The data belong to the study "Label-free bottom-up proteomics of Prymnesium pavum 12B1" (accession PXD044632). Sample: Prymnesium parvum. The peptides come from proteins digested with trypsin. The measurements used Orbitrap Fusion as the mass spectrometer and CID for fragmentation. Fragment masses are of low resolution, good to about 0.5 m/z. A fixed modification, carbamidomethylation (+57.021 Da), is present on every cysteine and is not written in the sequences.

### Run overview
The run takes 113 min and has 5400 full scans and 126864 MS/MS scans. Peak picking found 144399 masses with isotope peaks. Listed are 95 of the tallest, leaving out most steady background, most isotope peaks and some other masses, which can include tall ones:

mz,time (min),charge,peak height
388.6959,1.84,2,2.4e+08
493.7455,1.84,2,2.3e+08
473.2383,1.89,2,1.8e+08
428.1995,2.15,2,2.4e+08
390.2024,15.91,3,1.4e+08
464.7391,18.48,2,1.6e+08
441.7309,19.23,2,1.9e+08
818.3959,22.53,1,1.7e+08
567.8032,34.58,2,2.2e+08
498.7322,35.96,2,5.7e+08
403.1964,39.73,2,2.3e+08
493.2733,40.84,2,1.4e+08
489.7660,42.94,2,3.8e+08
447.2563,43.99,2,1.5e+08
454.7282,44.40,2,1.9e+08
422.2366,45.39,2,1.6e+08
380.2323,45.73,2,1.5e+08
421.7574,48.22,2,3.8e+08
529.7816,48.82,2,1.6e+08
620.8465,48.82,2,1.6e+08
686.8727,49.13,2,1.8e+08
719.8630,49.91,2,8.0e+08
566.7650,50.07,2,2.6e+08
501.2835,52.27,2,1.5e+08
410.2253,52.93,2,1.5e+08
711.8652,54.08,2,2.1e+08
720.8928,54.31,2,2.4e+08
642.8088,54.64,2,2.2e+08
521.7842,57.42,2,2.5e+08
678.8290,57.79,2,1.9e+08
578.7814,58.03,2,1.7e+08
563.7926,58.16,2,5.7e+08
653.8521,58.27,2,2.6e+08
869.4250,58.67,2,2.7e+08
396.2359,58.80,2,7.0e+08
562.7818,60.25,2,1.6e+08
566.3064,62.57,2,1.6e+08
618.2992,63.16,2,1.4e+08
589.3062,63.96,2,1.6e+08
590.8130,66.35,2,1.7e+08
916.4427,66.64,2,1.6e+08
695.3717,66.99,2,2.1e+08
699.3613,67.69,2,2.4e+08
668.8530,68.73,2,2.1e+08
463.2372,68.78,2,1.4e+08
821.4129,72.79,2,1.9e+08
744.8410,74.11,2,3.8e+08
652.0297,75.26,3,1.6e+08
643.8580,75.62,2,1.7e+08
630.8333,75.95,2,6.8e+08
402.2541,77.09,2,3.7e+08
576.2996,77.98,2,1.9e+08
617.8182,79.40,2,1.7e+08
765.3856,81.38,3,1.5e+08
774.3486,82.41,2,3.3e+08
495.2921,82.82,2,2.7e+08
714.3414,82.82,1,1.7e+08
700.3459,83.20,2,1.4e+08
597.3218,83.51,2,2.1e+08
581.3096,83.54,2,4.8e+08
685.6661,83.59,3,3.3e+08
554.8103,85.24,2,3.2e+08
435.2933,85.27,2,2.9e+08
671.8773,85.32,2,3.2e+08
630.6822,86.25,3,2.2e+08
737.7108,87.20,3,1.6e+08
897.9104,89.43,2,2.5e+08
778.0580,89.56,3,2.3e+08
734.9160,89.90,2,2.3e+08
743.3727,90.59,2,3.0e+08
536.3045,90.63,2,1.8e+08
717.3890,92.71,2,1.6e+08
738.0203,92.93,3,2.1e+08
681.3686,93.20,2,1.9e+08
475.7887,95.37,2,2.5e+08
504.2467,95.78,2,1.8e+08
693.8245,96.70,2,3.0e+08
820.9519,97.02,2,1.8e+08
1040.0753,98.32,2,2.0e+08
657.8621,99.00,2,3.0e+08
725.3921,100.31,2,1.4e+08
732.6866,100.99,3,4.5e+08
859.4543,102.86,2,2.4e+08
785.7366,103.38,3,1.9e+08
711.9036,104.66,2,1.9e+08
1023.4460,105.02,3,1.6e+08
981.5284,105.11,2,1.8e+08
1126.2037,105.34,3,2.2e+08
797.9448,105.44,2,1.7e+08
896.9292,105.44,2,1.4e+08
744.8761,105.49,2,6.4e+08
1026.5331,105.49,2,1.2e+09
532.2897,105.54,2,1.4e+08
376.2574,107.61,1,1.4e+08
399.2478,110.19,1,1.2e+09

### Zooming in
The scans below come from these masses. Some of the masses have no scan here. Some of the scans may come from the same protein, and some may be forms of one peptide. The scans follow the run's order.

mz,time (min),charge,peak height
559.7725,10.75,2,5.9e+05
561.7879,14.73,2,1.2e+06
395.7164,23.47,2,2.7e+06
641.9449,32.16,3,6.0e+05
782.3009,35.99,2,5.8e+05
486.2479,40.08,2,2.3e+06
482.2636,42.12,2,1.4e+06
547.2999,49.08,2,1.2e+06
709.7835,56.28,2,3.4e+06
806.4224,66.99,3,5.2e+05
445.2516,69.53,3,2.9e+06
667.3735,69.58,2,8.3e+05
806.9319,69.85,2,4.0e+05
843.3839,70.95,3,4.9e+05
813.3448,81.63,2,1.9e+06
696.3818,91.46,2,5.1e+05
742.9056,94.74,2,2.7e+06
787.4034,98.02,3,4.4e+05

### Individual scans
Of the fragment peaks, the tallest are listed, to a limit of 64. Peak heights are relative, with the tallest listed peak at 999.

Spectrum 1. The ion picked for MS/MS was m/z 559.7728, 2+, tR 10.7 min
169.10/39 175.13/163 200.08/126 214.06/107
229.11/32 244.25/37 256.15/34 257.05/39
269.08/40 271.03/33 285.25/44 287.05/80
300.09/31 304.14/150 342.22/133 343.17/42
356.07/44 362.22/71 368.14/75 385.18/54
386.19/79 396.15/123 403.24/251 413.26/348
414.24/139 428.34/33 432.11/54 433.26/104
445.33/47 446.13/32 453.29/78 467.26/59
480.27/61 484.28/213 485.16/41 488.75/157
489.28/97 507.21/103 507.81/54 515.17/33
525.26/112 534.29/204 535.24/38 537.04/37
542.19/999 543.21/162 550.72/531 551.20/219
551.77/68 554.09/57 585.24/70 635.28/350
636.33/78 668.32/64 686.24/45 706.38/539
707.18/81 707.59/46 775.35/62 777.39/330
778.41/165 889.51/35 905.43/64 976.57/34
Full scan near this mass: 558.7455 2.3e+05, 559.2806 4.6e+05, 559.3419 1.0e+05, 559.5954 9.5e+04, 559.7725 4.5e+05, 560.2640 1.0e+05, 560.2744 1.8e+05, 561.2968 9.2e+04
Identified fragments:
175.13  y(1) +R
304.14  y(2) +E
433.26  y(3) +E
534.29  y(4) +T
635.28  y(5) +T
706.38  y(6) +A
777.39  y(7) +A
905.43  y(8) +Q
453.29  y(8)²⁺
976.57  y(9) +A
488.75  y(9)²⁺
214.06  b(3) +AAA
342.22  b(4) +Q
413.26  b(5) +A
484.28  b(6) +A
585.24  b(7) +T
686.24  b(8) +T
396.15  b(5)-NH3
467.26  b(6)-NH3
668.32  b(8)-H2O
550.72  precursor-H2O²⁺
485.16  b(6) 13C
535.24  y(4) 13C
636.33  y(5) 13C
778.41  y(7) 13C
Suggested sequence: AAAQAATTEER [0.99]

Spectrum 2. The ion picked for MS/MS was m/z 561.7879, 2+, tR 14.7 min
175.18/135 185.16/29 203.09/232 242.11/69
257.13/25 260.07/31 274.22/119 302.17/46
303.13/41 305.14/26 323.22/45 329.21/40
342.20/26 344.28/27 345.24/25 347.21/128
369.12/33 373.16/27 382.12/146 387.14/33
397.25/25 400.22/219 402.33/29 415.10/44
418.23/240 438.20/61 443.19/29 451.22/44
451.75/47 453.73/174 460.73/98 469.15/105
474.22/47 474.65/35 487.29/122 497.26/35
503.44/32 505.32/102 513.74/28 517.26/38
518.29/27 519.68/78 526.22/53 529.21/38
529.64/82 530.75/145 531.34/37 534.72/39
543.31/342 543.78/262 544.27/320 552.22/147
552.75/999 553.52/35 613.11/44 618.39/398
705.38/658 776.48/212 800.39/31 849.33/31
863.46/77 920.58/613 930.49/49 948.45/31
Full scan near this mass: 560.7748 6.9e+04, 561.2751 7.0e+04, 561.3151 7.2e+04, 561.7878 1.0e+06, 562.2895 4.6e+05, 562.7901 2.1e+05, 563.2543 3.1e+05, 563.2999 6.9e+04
Identified fragments:
274.22  y(2) +VR
373.16  y(3) +V
474.22  y(4) +T
618.39  y(6) +GS
705.38  y(7) +S
776.48  y(8) +A
863.46  y(9) +S
920.58  y(10) +G
460.73  y(10)²⁺
203.09  b(2) +TT
260.07  b(3) +G
347.21  b(4) +S
418.23  b(5) +A
505.32  b(6) +S
849.33  b(10)
948.45  b(11) +V
257.13  y(2)-NH3
543.31  y(5)-H2O
185.16  b(2)-H2O
242.11  b(3)-H2O
329.21  b(4)-H2O
400.22  b(5)-H2O
487.29  b(6)-H2O
930.49  b(11)-H2O
175.18  y(1) or a(2)
552.75  precursor-H2O²⁺
Suggested sequence: TTGSASGSTVVR [0.99]

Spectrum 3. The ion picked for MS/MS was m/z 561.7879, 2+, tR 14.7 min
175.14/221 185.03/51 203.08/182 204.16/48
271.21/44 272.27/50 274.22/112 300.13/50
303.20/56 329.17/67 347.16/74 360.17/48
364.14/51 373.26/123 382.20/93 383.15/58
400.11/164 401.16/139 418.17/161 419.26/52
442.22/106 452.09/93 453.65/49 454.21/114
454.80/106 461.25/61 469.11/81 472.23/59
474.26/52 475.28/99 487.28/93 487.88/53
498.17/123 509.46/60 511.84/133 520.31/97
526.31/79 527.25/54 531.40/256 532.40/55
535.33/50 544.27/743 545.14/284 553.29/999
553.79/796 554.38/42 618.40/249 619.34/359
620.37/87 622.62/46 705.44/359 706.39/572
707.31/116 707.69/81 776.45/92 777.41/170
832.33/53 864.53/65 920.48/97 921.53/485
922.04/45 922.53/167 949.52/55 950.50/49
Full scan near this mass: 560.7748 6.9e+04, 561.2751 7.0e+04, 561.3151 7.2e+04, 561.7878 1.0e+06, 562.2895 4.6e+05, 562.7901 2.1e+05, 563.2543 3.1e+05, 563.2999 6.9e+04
The same precursor as scan 2 and at about the same time. Shared peaks include scan 2's b(5), y(2), y(3), y(4), y(6), y(7), y(8) and y(10).
Identified fragments:
274.22  y(2) +VR
373.26  y(3) +V
474.26  y(4) +T
618.40  y(6) +GS
705.44  y(7) +S
776.45  y(8) +A
920.48  y(10) +GS
203.08  b(2) +TT
347.16  b(4) +GS
418.17  b(5) +A
185.03  b(2)-H2O
329.17  b(4)-H2O
400.11  b(5)-H2O
487.28  b(6)-H2O
544.27  b(7)-H2O
175.14  y(1) or a(2)
419.26  b(5) 13C
545.14  b(7)-H2O 13C
Suggested sequence: TTGSASGSTVVR [0.99]

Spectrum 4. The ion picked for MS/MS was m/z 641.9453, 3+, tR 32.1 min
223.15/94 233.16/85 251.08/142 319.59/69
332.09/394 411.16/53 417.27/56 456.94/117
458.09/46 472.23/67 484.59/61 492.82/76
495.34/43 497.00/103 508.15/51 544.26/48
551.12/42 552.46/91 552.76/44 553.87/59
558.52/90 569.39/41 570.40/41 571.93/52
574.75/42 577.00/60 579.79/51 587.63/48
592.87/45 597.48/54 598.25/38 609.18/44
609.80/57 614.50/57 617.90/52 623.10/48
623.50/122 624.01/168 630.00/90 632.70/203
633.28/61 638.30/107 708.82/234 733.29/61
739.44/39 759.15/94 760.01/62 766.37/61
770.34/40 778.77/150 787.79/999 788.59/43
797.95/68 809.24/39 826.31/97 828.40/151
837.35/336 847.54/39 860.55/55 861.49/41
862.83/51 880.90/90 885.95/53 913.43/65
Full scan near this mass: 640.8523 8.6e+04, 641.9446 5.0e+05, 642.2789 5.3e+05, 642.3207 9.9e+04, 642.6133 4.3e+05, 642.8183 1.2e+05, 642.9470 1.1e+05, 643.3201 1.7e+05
Identified fragments:
638.30  y(5)
739.44  y(6) +T
826.31  y(7) +S
913.43  y(8) +S
492.82  y(9)²⁺ +A
579.79  y(11)²⁺ +SS
708.82  y(13)²⁺ +EE
759.15  y(14)²⁺ +T
787.79  y(15)²⁺ +G
837.35  y(16)²⁺ +V
880.90  y(17)²⁺ +S
251.08  b(2) +YS
508.15  b(5) +VGT
766.37  b(7) +EE
778.77  y(15)-H2O²⁺
828.40  y(16)-H2O²⁺
233.16  b(2)-H2O
332.09  b(3)-H2O
223.15  a(2)
Suggested sequence: YSVGTEESSASSTPHNDR [0.99]

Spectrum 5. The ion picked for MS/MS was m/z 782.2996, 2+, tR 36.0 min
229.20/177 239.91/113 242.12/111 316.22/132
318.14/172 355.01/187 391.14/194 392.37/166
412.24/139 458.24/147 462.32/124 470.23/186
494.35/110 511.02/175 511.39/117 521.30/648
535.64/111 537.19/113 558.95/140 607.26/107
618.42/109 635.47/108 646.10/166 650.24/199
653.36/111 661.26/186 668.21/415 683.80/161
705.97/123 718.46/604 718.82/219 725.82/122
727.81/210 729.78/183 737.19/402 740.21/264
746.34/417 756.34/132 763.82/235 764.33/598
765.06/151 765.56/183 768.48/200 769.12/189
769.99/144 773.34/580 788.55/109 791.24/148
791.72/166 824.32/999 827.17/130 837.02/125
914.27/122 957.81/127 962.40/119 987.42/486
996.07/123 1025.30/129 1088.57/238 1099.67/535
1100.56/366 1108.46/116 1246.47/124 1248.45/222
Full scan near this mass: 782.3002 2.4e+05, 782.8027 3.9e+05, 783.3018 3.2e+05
Identified fragments:
521.30  y(4)
650.24  y(5) +E
737.19  y(6) +S
824.32  y(7) +S
987.42  y(8) +Y
494.35  y(8)²⁺
1088.57  y(9) +T
1248.45  y(10) +C
668.21  y(11)²⁺ +S
725.82  y(12)²⁺ +D
229.20  b(2) +ID
316.22  b(3) +S
740.21  b(6) +CTY
827.17  b(7) +S
914.27  b(8) +S
318.14  y(2)-NH3
458.24  b(4)-H2O
1025.30  b(9)-H2O
773.34  precursor-H2O²⁺
Suggested sequence: IDSCTYSSEEGCR [0.99]

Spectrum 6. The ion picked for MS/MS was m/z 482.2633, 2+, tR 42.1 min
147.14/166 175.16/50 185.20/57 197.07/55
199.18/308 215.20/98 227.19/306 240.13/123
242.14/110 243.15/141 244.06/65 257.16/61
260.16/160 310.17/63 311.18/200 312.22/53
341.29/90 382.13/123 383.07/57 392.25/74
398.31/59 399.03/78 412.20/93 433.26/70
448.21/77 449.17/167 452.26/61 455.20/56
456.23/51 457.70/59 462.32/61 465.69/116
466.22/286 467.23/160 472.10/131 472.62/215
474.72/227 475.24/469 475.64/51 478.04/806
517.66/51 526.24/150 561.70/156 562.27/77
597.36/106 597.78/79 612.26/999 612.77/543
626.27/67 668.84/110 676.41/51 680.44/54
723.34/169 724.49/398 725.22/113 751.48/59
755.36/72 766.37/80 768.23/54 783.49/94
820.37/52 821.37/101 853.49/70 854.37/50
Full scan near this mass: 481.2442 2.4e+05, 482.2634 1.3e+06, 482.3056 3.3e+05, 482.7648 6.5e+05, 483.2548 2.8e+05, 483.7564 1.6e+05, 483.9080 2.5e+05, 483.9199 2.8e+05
Identified fragments: nothing assigned
Suggested sequence: no reliable match

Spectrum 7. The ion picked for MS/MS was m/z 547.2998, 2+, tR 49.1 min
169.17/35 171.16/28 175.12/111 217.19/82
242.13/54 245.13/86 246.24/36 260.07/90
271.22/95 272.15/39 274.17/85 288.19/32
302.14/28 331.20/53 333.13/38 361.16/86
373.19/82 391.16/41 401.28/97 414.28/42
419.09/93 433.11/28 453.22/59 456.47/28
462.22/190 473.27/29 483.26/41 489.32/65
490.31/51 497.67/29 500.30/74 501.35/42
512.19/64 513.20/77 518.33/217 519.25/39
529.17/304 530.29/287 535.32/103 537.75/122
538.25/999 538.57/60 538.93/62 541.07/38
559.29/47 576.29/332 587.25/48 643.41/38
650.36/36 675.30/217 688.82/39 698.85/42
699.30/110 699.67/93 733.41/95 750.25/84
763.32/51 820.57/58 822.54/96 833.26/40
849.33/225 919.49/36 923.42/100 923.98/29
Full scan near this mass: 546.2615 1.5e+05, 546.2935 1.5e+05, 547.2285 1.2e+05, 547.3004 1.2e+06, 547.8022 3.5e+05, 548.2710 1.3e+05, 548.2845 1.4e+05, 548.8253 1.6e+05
Identified fragments:
175.12  y(1) +R
274.17  y(2) +V
361.16  y(3) +S
489.32  y(4) +Q
576.29  y(5) +S
675.30  y(6) +V
822.54  y(7) +F
923.42  y(8) +T
462.22  y(8)²⁺
171.16  b(2) +VA
272.15  b(3) +T
419.09  b(4) +F
518.33  b(5) +V
733.41  b(7) +SQ
919.49  b(9) +SV
559.29  y(5)-NH3
401.28  b(4)-H2O
500.30  b(5)-H2O
587.25  b(6)-H2O
391.16  a(4)
538.25  precursor-H2O²⁺
519.25  b(5) 13C
Suggested sequence: VATFVSQSVR [0.99]

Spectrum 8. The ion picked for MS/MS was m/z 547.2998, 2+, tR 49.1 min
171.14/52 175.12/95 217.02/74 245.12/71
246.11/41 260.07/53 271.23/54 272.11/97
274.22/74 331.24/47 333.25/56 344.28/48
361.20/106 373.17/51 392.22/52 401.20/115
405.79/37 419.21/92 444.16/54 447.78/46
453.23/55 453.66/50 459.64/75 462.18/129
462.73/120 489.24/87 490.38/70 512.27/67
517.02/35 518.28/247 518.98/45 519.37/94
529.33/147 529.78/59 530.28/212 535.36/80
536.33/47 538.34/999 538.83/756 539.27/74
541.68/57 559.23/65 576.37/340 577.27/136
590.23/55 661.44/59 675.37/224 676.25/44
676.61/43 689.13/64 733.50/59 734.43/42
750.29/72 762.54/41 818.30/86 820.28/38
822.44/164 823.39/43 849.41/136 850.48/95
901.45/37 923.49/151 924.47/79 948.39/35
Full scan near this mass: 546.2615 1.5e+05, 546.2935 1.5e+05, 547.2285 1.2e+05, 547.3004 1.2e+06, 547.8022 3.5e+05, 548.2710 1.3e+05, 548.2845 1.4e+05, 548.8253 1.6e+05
Same precursor as scan 7 and at about the same time. Recurring here: that scan's y(2), y(3), y(4), y(5), y(6), y(7), y(8) and y(8)²⁺.
Identified fragments:
175.12  y(1) +R
274.22  y(2) +V
361.20  y(3) +S
489.24  y(4) +Q
576.37  y(5) +S
675.37  y(6) +V
822.44  y(7) +F
923.49  y(8) +T
462.18  y(8)²⁺
171.14  b(2) +VA
272.11  b(3) +T
419.21  b(4) +F
518.28  b(5) +V
733.50  b(7) +SQ
344.28  y(3)-NH3
559.23  y(5)-NH3
401.20  b(4)-H2O
901.45  b(9)-H2O
538.34  precursor-H2O²⁺
577.27  y(5) 13C
676.25  y(6) 13C
823.39  y(7) 13C
924.47  y(8) 13C
Suggested sequence: VATFVSQSVR [0.99]

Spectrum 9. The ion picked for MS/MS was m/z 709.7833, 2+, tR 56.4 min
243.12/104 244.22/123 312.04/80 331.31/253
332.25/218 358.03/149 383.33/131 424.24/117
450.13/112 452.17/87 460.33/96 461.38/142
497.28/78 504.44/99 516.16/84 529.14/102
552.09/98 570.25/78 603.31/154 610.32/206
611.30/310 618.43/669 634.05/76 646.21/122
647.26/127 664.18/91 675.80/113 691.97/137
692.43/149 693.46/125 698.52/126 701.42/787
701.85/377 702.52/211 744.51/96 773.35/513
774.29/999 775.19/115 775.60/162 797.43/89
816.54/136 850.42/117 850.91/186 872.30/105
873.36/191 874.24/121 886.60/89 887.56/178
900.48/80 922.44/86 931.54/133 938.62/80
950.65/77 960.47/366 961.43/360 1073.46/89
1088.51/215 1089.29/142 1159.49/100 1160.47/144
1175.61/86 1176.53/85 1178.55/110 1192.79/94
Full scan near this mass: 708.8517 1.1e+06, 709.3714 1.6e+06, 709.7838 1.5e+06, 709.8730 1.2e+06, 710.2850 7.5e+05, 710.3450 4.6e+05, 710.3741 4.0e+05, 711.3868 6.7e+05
Identified fragments: nothing assigned
Suggested sequence: unidentified

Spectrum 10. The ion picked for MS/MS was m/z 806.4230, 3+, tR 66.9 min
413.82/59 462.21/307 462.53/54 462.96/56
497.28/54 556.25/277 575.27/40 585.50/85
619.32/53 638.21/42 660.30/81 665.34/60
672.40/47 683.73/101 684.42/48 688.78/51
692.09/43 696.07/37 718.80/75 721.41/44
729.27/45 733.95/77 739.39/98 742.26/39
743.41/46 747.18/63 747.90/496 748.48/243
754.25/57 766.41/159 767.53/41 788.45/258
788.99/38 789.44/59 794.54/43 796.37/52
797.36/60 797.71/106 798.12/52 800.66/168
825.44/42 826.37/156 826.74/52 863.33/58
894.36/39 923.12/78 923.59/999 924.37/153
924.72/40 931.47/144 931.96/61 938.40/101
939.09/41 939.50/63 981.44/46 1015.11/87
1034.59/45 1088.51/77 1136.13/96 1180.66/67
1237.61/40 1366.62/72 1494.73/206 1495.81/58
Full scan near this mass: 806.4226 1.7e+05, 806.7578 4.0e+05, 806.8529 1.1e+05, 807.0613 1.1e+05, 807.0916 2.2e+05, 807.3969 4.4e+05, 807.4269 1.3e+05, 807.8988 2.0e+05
Identified fragments:
585.50  y(5)
672.40  y(6) +S
729.27  y(7) +G
413.82  y(8)²⁺ +P
923.59  y(9) +P
462.21  y(9)²⁺
1180.66  y(11) +EQ
718.80  y(13)²⁺ +QQ
931.47  y(17)²⁺
1088.51  y(20)²⁺ +NEA
556.25  b(5)
766.41  b(7) +PL
981.44  b(9) +SQ
1237.61  b(11) +QQ
619.32  b(11)²⁺
1366.62  b(12) +E
683.73  b(12)²⁺
1494.73  b(13) +Q
747.90  b(13)²⁺
796.37  b(14)²⁺ +P
1015.11  b(19)²⁺
1034.59  y(10)-NH3
825.44  a(8)
826.37  y(8) or y(15)²⁺
1136.13  b(21)²⁺ or y(21)-H2O²⁺
800.66  precursor-H2O³⁺
767.53  b(7) 13C
1495.81  b(13) 13C
Suggested sequence: KLNEAPLSQQQEQPPGSPVELK [0.99]

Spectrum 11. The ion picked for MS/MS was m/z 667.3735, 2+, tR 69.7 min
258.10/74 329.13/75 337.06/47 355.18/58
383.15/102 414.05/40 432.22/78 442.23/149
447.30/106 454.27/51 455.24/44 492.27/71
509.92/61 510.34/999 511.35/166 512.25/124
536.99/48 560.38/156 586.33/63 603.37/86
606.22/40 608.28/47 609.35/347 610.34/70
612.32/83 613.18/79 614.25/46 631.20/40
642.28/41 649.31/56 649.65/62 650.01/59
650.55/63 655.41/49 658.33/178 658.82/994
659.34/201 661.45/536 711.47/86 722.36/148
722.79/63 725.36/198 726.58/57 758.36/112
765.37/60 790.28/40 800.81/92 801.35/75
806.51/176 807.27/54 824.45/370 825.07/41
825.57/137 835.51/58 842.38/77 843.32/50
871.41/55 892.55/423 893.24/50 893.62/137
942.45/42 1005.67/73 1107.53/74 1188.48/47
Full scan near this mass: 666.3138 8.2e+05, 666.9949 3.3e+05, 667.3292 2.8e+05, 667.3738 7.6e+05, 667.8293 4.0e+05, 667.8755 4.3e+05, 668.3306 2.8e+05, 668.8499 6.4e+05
Identified fragments:
510.34  y(4)
609.35  y(5) +V
722.36  y(6) +L
835.51  y(7) +L
892.55  y(8) +G
1005.67  y(9) +I
603.37  y(11)²⁺ +EA
329.13  b(4)
442.23  b(5) +I
612.32  b(7) +GL
725.36  b(8) +L
824.45  b(9) +V
492.27  y(4)-H2O
806.51  b(9)-H2O
658.82  precursor-H2O²⁺
659.34  precursor-NH3²⁺
511.35  y(4) 13C
610.34  y(5) 13C
Suggested sequence: AGEAIGLLVPHEK [0.99]

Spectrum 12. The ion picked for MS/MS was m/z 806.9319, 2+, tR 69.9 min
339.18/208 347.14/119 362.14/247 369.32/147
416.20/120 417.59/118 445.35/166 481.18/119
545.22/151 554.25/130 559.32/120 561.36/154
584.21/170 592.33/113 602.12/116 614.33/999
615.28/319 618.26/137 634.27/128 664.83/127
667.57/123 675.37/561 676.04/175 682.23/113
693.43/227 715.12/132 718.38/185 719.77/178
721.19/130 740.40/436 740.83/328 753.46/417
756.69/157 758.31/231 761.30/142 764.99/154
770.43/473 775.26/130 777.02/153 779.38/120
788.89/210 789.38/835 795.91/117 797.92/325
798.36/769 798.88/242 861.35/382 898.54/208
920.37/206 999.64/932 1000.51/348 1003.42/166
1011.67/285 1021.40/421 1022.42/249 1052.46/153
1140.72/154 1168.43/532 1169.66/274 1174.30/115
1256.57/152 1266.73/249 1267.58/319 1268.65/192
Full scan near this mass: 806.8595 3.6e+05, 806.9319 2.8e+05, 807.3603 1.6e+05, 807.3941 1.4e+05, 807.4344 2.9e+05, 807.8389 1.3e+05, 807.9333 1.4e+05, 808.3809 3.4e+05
Identified fragments:
347.14  y(3) +NVD
614.33  y(6) +PGI
770.43  y(7) +R
898.54  y(8) +Q
1011.67  y(9) +I
1169.66  y(11) +SA
1256.57  y(12) +S
999.64  b(10)
1266.73  b(13) +PGI
740.40  b(15)²⁺ +NV
753.46  y(7)-NH3
339.18  b(4)-H2O
416.20  a(5)
798.36  precursor-H2O²⁺
615.28  y(6) 13C
1000.51  b(10) 13C
Suggested sequence: SAVVSSAIQRPGINVD [0.99]

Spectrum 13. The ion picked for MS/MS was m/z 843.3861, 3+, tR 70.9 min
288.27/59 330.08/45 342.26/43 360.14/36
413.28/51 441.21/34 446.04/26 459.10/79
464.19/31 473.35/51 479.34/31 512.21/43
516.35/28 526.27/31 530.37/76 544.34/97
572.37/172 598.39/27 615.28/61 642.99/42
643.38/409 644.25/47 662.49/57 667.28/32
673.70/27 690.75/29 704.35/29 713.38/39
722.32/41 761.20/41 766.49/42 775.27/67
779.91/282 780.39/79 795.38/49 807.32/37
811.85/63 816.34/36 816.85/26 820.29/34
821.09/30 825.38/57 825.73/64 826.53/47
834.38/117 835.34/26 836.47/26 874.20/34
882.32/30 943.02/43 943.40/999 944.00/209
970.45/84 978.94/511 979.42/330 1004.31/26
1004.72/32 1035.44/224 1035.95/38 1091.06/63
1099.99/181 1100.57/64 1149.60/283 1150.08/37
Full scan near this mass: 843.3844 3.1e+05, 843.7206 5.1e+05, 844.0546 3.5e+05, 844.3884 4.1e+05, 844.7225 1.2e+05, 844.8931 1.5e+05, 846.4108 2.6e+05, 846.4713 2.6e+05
Identified fragments:
464.19  y(4)
779.91  y(15)²⁺
943.40  y(18)²⁺ +PDD
978.94  y(19)²⁺ +A
1035.44  y(20)²⁺ +I
1099.99  y(21)²⁺ +E
1149.60  y(22)²⁺ +V
330.08  b(3) +VMV
459.10  b(4) +E
572.37  b(5) +I
643.38  b(6) +A
970.45  b(9) +PDD
441.21  b(4)-H2O
544.34  a(5)
644.25  b(6) 13C
Suggested sequence: VMVEIAPDDPRGEDPASGEVDSSR [0.90]

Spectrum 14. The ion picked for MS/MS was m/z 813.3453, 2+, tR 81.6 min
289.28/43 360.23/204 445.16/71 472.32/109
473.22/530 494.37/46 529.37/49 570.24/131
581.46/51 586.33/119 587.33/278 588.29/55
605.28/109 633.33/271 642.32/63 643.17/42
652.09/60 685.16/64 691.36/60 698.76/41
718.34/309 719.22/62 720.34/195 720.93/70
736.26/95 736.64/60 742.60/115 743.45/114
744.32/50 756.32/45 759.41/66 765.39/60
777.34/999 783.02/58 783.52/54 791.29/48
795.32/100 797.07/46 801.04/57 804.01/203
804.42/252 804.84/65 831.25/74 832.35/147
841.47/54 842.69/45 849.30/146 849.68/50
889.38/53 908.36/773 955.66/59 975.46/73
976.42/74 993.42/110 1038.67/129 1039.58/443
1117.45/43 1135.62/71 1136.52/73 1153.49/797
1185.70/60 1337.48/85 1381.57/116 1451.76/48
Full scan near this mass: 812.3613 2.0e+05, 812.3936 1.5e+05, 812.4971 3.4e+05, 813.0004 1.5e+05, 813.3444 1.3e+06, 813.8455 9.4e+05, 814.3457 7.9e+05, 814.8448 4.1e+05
Identified fragments:
289.28  y(3) +GGR
633.33  y(6) +CPS
720.34  y(7) +S
777.34  y(8) +G
908.36  y(9) +M
1039.58  y(10) +M
1153.49  y(11) +N
1381.57  y(13) +DI
691.36  y(13)²⁺
360.23  b(3) +LMD
587.33  b(5) +IN
718.34  b(6) +M
849.30  b(7) +M
993.42  b(9) +GS
1337.48  b(12) +CPS
759.41  y(8)-H2O
570.24  b(5)-NH3
832.35  b(7)-NH3
889.38  b(8)-NH3
975.46  b(9)-H2O
976.42  b(9)-NH3
445.16  a(4)
473.22  y(5) or b(4)
804.42  precursor-H2O²⁺
588.29  b(5) 13C
719.22  b(6) 13C
Suggested sequence: LMDINMMGSCPSGGR [0.99]

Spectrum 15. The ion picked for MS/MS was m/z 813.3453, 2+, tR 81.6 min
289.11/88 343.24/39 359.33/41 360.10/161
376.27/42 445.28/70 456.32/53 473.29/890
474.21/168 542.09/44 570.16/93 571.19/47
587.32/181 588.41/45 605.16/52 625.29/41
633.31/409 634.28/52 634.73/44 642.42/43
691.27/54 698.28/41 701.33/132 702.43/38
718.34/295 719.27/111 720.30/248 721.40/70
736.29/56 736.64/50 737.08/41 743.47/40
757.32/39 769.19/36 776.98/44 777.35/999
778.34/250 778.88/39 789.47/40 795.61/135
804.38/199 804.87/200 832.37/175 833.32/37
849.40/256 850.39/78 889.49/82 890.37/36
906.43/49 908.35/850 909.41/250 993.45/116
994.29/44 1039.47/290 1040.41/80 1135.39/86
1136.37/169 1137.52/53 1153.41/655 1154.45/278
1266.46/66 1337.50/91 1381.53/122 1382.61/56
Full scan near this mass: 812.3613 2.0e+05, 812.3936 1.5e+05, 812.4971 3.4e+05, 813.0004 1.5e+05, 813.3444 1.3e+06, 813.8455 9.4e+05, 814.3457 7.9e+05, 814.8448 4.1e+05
Same precursor as scan 14 and at about the same time. Recurring here: scan 14's y(6), y(7), y(8), y(9), y(10), y(11), y(13) and y(13)²⁺.
Identified fragments:
289.11  y(3) +GGR
376.27  y(4) +S
633.31  y(6) +CP
720.30  y(7) +S
777.35  y(8) +G
908.35  y(9) +M
1039.47  y(10) +M
1153.41  y(11) +N
1266.46  y(12) +I
1381.53  y(13) +D
691.27  y(13)²⁺
360.10  b(3) +LMD
587.32  b(5) +IN
718.34  b(6) +M
849.40  b(7) +M
906.43  b(8) +G
993.45  b(9) +S
1337.50  b(12) +CPS
570.16  b(5)-NH3
701.33  b(6)-NH3
832.37  b(7)-NH3
445.28  a(4)
473.29  y(5) or b(4)
1135.39  b(10)-H2O or y(11)-H2O
1136.37  b(10)-NH3 or y(11)-NH3
804.38  precursor-H2O²⁺
588.41  b(5) 13C
634.28  y(6) 13C
719.27  b(6) 13C
721.40  y(7) 13C
778.34  y(8) 13C
833.32  b(7)-NH3 13C
850.39  b(7) 13C
909.41  y(9) 13C
994.29  b(9) 13C
1040.41  y(10) 13C
1154.45  y(11) 13C
1382.61  y(13) 13C
Suggested sequence: LMDINMMGSCPSGGR [0.99]

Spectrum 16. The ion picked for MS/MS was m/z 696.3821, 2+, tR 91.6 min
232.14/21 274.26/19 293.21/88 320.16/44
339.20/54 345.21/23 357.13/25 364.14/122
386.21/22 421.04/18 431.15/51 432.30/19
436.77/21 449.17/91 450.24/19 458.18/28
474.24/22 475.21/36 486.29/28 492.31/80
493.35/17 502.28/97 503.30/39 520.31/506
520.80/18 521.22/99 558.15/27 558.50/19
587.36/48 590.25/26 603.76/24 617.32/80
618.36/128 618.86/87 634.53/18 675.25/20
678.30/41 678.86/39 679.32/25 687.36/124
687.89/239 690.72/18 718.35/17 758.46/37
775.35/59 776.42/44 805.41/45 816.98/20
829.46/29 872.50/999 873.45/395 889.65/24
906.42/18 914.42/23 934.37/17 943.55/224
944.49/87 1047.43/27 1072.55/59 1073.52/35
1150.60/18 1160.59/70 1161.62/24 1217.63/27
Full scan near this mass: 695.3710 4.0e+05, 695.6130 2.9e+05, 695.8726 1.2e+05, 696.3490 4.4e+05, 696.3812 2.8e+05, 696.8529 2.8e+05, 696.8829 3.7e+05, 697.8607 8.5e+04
Identified fragments:
232.14  y(2) +GR
345.21  y(3) +L
458.18  y(4) +L
943.55  y(9)
1072.55  y(10) +E
618.36  y(11)²⁺ +Y
320.16  b(2) +RY
449.17  b(3) +E
1047.43  b(9)
1160.59  b(10) +L
431.15  b(3)-H2O
805.41  a(7)
687.36  precursor-H2O²⁺
450.24  b(3) 13C
944.49  y(9) 13C
1073.52  y(10) 13C
1161.62  b(10) 13C
Suggested sequence: RYEIAEATLLGR [0.85] / RYEAIEATLLGR [0.10]
The peaks leave doubt about the order of one residue pair.

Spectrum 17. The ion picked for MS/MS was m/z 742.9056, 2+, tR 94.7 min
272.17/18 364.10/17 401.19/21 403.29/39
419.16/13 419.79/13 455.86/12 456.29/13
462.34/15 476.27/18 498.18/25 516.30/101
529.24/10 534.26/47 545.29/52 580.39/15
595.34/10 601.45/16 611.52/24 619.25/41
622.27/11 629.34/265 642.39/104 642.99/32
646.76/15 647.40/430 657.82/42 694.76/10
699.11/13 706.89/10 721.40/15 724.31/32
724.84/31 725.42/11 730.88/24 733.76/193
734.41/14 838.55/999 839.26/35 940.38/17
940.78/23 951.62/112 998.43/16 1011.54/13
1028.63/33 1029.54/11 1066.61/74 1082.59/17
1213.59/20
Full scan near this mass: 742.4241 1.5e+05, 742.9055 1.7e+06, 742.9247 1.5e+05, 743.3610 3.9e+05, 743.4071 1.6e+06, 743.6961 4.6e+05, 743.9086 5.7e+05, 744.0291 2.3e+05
Identified fragments:
403.29  y(4)
545.29  y(6) +AA
838.55  y(9) +PPV
951.62  y(10) +L
1066.61  y(11) +D
657.82  y(13)²⁺ +TF
534.26  b(5)
647.40  b(6) +L
1082.59  b(11)
401.19  b(4)-H2O
516.30  b(5)-H2O
629.34  b(6)-H2O
619.25  a(6)
733.76  precursor-H2O²⁺
Suggested sequence: GLTFDLPPVAANAAK [0.99]

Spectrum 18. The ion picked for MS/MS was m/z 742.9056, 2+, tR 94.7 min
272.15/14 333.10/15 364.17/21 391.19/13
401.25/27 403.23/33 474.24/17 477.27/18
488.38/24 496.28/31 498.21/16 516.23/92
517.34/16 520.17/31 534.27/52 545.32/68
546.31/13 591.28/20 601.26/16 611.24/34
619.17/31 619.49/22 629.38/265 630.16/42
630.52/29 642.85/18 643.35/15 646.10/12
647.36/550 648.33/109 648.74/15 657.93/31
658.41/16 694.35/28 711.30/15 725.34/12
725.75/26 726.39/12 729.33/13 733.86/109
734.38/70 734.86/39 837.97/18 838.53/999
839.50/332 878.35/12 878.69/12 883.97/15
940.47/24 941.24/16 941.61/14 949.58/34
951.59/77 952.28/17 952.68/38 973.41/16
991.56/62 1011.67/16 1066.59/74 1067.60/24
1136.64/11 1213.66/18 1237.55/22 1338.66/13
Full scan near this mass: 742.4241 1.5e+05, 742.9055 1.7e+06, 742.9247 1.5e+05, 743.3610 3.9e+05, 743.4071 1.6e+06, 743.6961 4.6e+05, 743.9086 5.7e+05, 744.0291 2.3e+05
Same precursor as scan 17 and at about the same time. The peaks in common include scan 17's b(5), b(6), y(4), y(6), y(9), y(10), y(11) and y(13)²⁺.
Identified fragments:
403.23  y(4)
474.24  y(5) +A
545.32  y(6) +A
838.53  y(9) +PPV
951.59  y(10) +L
1066.59  y(11) +D
657.93  y(13)²⁺ +TF
534.27  b(5)
647.36  b(6) +L
940.47  b(9) +PPV
401.25  b(4)-H2O
516.23  b(5)-H2O
629.38  b(6)-H2O
619.49  a(6)
733.86  precursor-H2O²⁺
517.34  b(5)-H2O 13C
546.31  y(6) 13C
648.33  b(6) 13C
839.50  y(9) 13C
1067.60  y(11) 13C
Suggested sequence: GLTFDLPPVAANAAK [0.99]

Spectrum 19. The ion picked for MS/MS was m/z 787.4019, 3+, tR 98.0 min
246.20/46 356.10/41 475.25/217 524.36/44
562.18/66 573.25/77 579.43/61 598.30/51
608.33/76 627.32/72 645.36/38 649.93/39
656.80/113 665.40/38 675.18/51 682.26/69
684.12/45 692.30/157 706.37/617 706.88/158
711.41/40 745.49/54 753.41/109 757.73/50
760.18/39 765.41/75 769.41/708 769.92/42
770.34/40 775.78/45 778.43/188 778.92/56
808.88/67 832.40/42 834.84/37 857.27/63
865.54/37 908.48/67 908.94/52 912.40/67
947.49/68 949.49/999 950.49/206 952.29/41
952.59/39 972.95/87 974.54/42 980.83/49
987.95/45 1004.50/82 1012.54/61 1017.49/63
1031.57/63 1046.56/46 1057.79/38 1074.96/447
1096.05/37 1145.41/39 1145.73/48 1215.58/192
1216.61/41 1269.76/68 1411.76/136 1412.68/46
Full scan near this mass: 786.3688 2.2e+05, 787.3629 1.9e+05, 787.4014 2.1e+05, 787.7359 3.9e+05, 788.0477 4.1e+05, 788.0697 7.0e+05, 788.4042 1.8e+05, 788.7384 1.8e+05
Identified fragments:
246.20  y(2) +AR
524.36  y(4) +YD
682.26  y(6) +SA
753.41  y(7) +A
949.49  y(9) +PV
475.25  y(9)²⁺
1145.73  y(11) +PV
573.25  y(11)²⁺
769.41  y(15)²⁺
1215.58  b(11)
608.33  b(11)²⁺
1411.76  b(13) +PV
706.37  b(13)²⁺
1031.57  y(10)-NH3
1012.54  b(9)-H2O
656.80  b(12)²⁺ or y(13)-H2O²⁺
692.30  y(14)-H2O²⁺ or y(19)³⁺
972.95  y(18)-NH3²⁺ or y(18)-H2O²⁺
950.49  y(9) 13C
1216.61  b(11) 13C
1412.68  b(13) 13C
Suggested sequence: IGDLYLFHAGQPVPVASAYDAR [0.99]

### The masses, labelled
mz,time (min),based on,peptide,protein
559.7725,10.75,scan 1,AAAQAATTEER,Uncharacterized protein (A0AB34IRL3)
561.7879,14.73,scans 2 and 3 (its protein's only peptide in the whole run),TTGSASGSTVVR,C2 domain-containing protein (A0AB34IST8) (rests on one peptide)
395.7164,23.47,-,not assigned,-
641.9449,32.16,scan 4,YSVGTEESSASSTPHNDR,ODAD1 central coiled coil region domain-containing protein (A0AB34ICS3)
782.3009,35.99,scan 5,IDSCTYSSEEGCR,EGF-like domain-containing protein (A0AB34K4H1)
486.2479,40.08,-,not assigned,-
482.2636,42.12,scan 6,not assigned,-
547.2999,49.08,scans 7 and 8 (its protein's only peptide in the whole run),VATFVSQSVR,RNA helicase (A0AB34JYJ2) (rests on one peptide)
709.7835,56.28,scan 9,not assigned,-
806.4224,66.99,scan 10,KLNEAPLSQQQEQPPGSPVELK,Uncharacterized protein (A0AB34JPW7)
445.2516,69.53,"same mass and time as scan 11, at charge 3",AGEAIGLLVPHEK,O-methyltransferase C-terminal domain-containing protein (A0AB34K5E3)
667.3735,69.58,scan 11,AGEAIGLLVPHEK,O-methyltransferase C-terminal domain-containing protein (A0AB34K5E3)
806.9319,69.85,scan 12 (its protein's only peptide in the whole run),SAVVSSAIQRPGINVD,Uncharacterized protein (A0AB34IWY6) (rests on one peptide)
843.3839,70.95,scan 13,VMVEIAPDDPRGEDPASGEVDSSR,Uncharacterized protein (A0AB34JPW7)
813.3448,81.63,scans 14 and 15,LMDINMMGSCPSGGR,O-methyltransferase C-terminal domain-containing protein (A0AB34K5E3)
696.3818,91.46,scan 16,RYEIAEATLLGR,Uncharacterized protein (A0AB34JPW7)
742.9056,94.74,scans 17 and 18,GLTFDLPPVAANAAK,O-methyltransferase C-terminal domain-containing protein (A0AB34K5E3)
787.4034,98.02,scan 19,IGDLYLFHAGQPVPVASAYDAR,EGF-like domain-containing protein (A0AB34K4H1)

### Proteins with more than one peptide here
- Scans 5 and 19: 2 peptides of EGF-like domain-containing protein (AB1Y20_000135, A0AB34K4H1). These scans cover residues 1813-1834 and 2467-2479 of its 2720 residues.
- Scans 10, 13 and 16: 3 peptides of Uncharacterized protein (AB1Y20_018957, A0AB34JPW7). These scans cover residues 152-173, 212-235 and 275-286 of its 427 residues.
- Scans 11, 14, 15, 17 and 18: 3 peptides of O-methyltransferase C-terminal domain-containing protein (AB1Y20_009594, A0AB34K5E3). These scans cover residues 123-135, 257-271 and 354-368 of its 404 residues.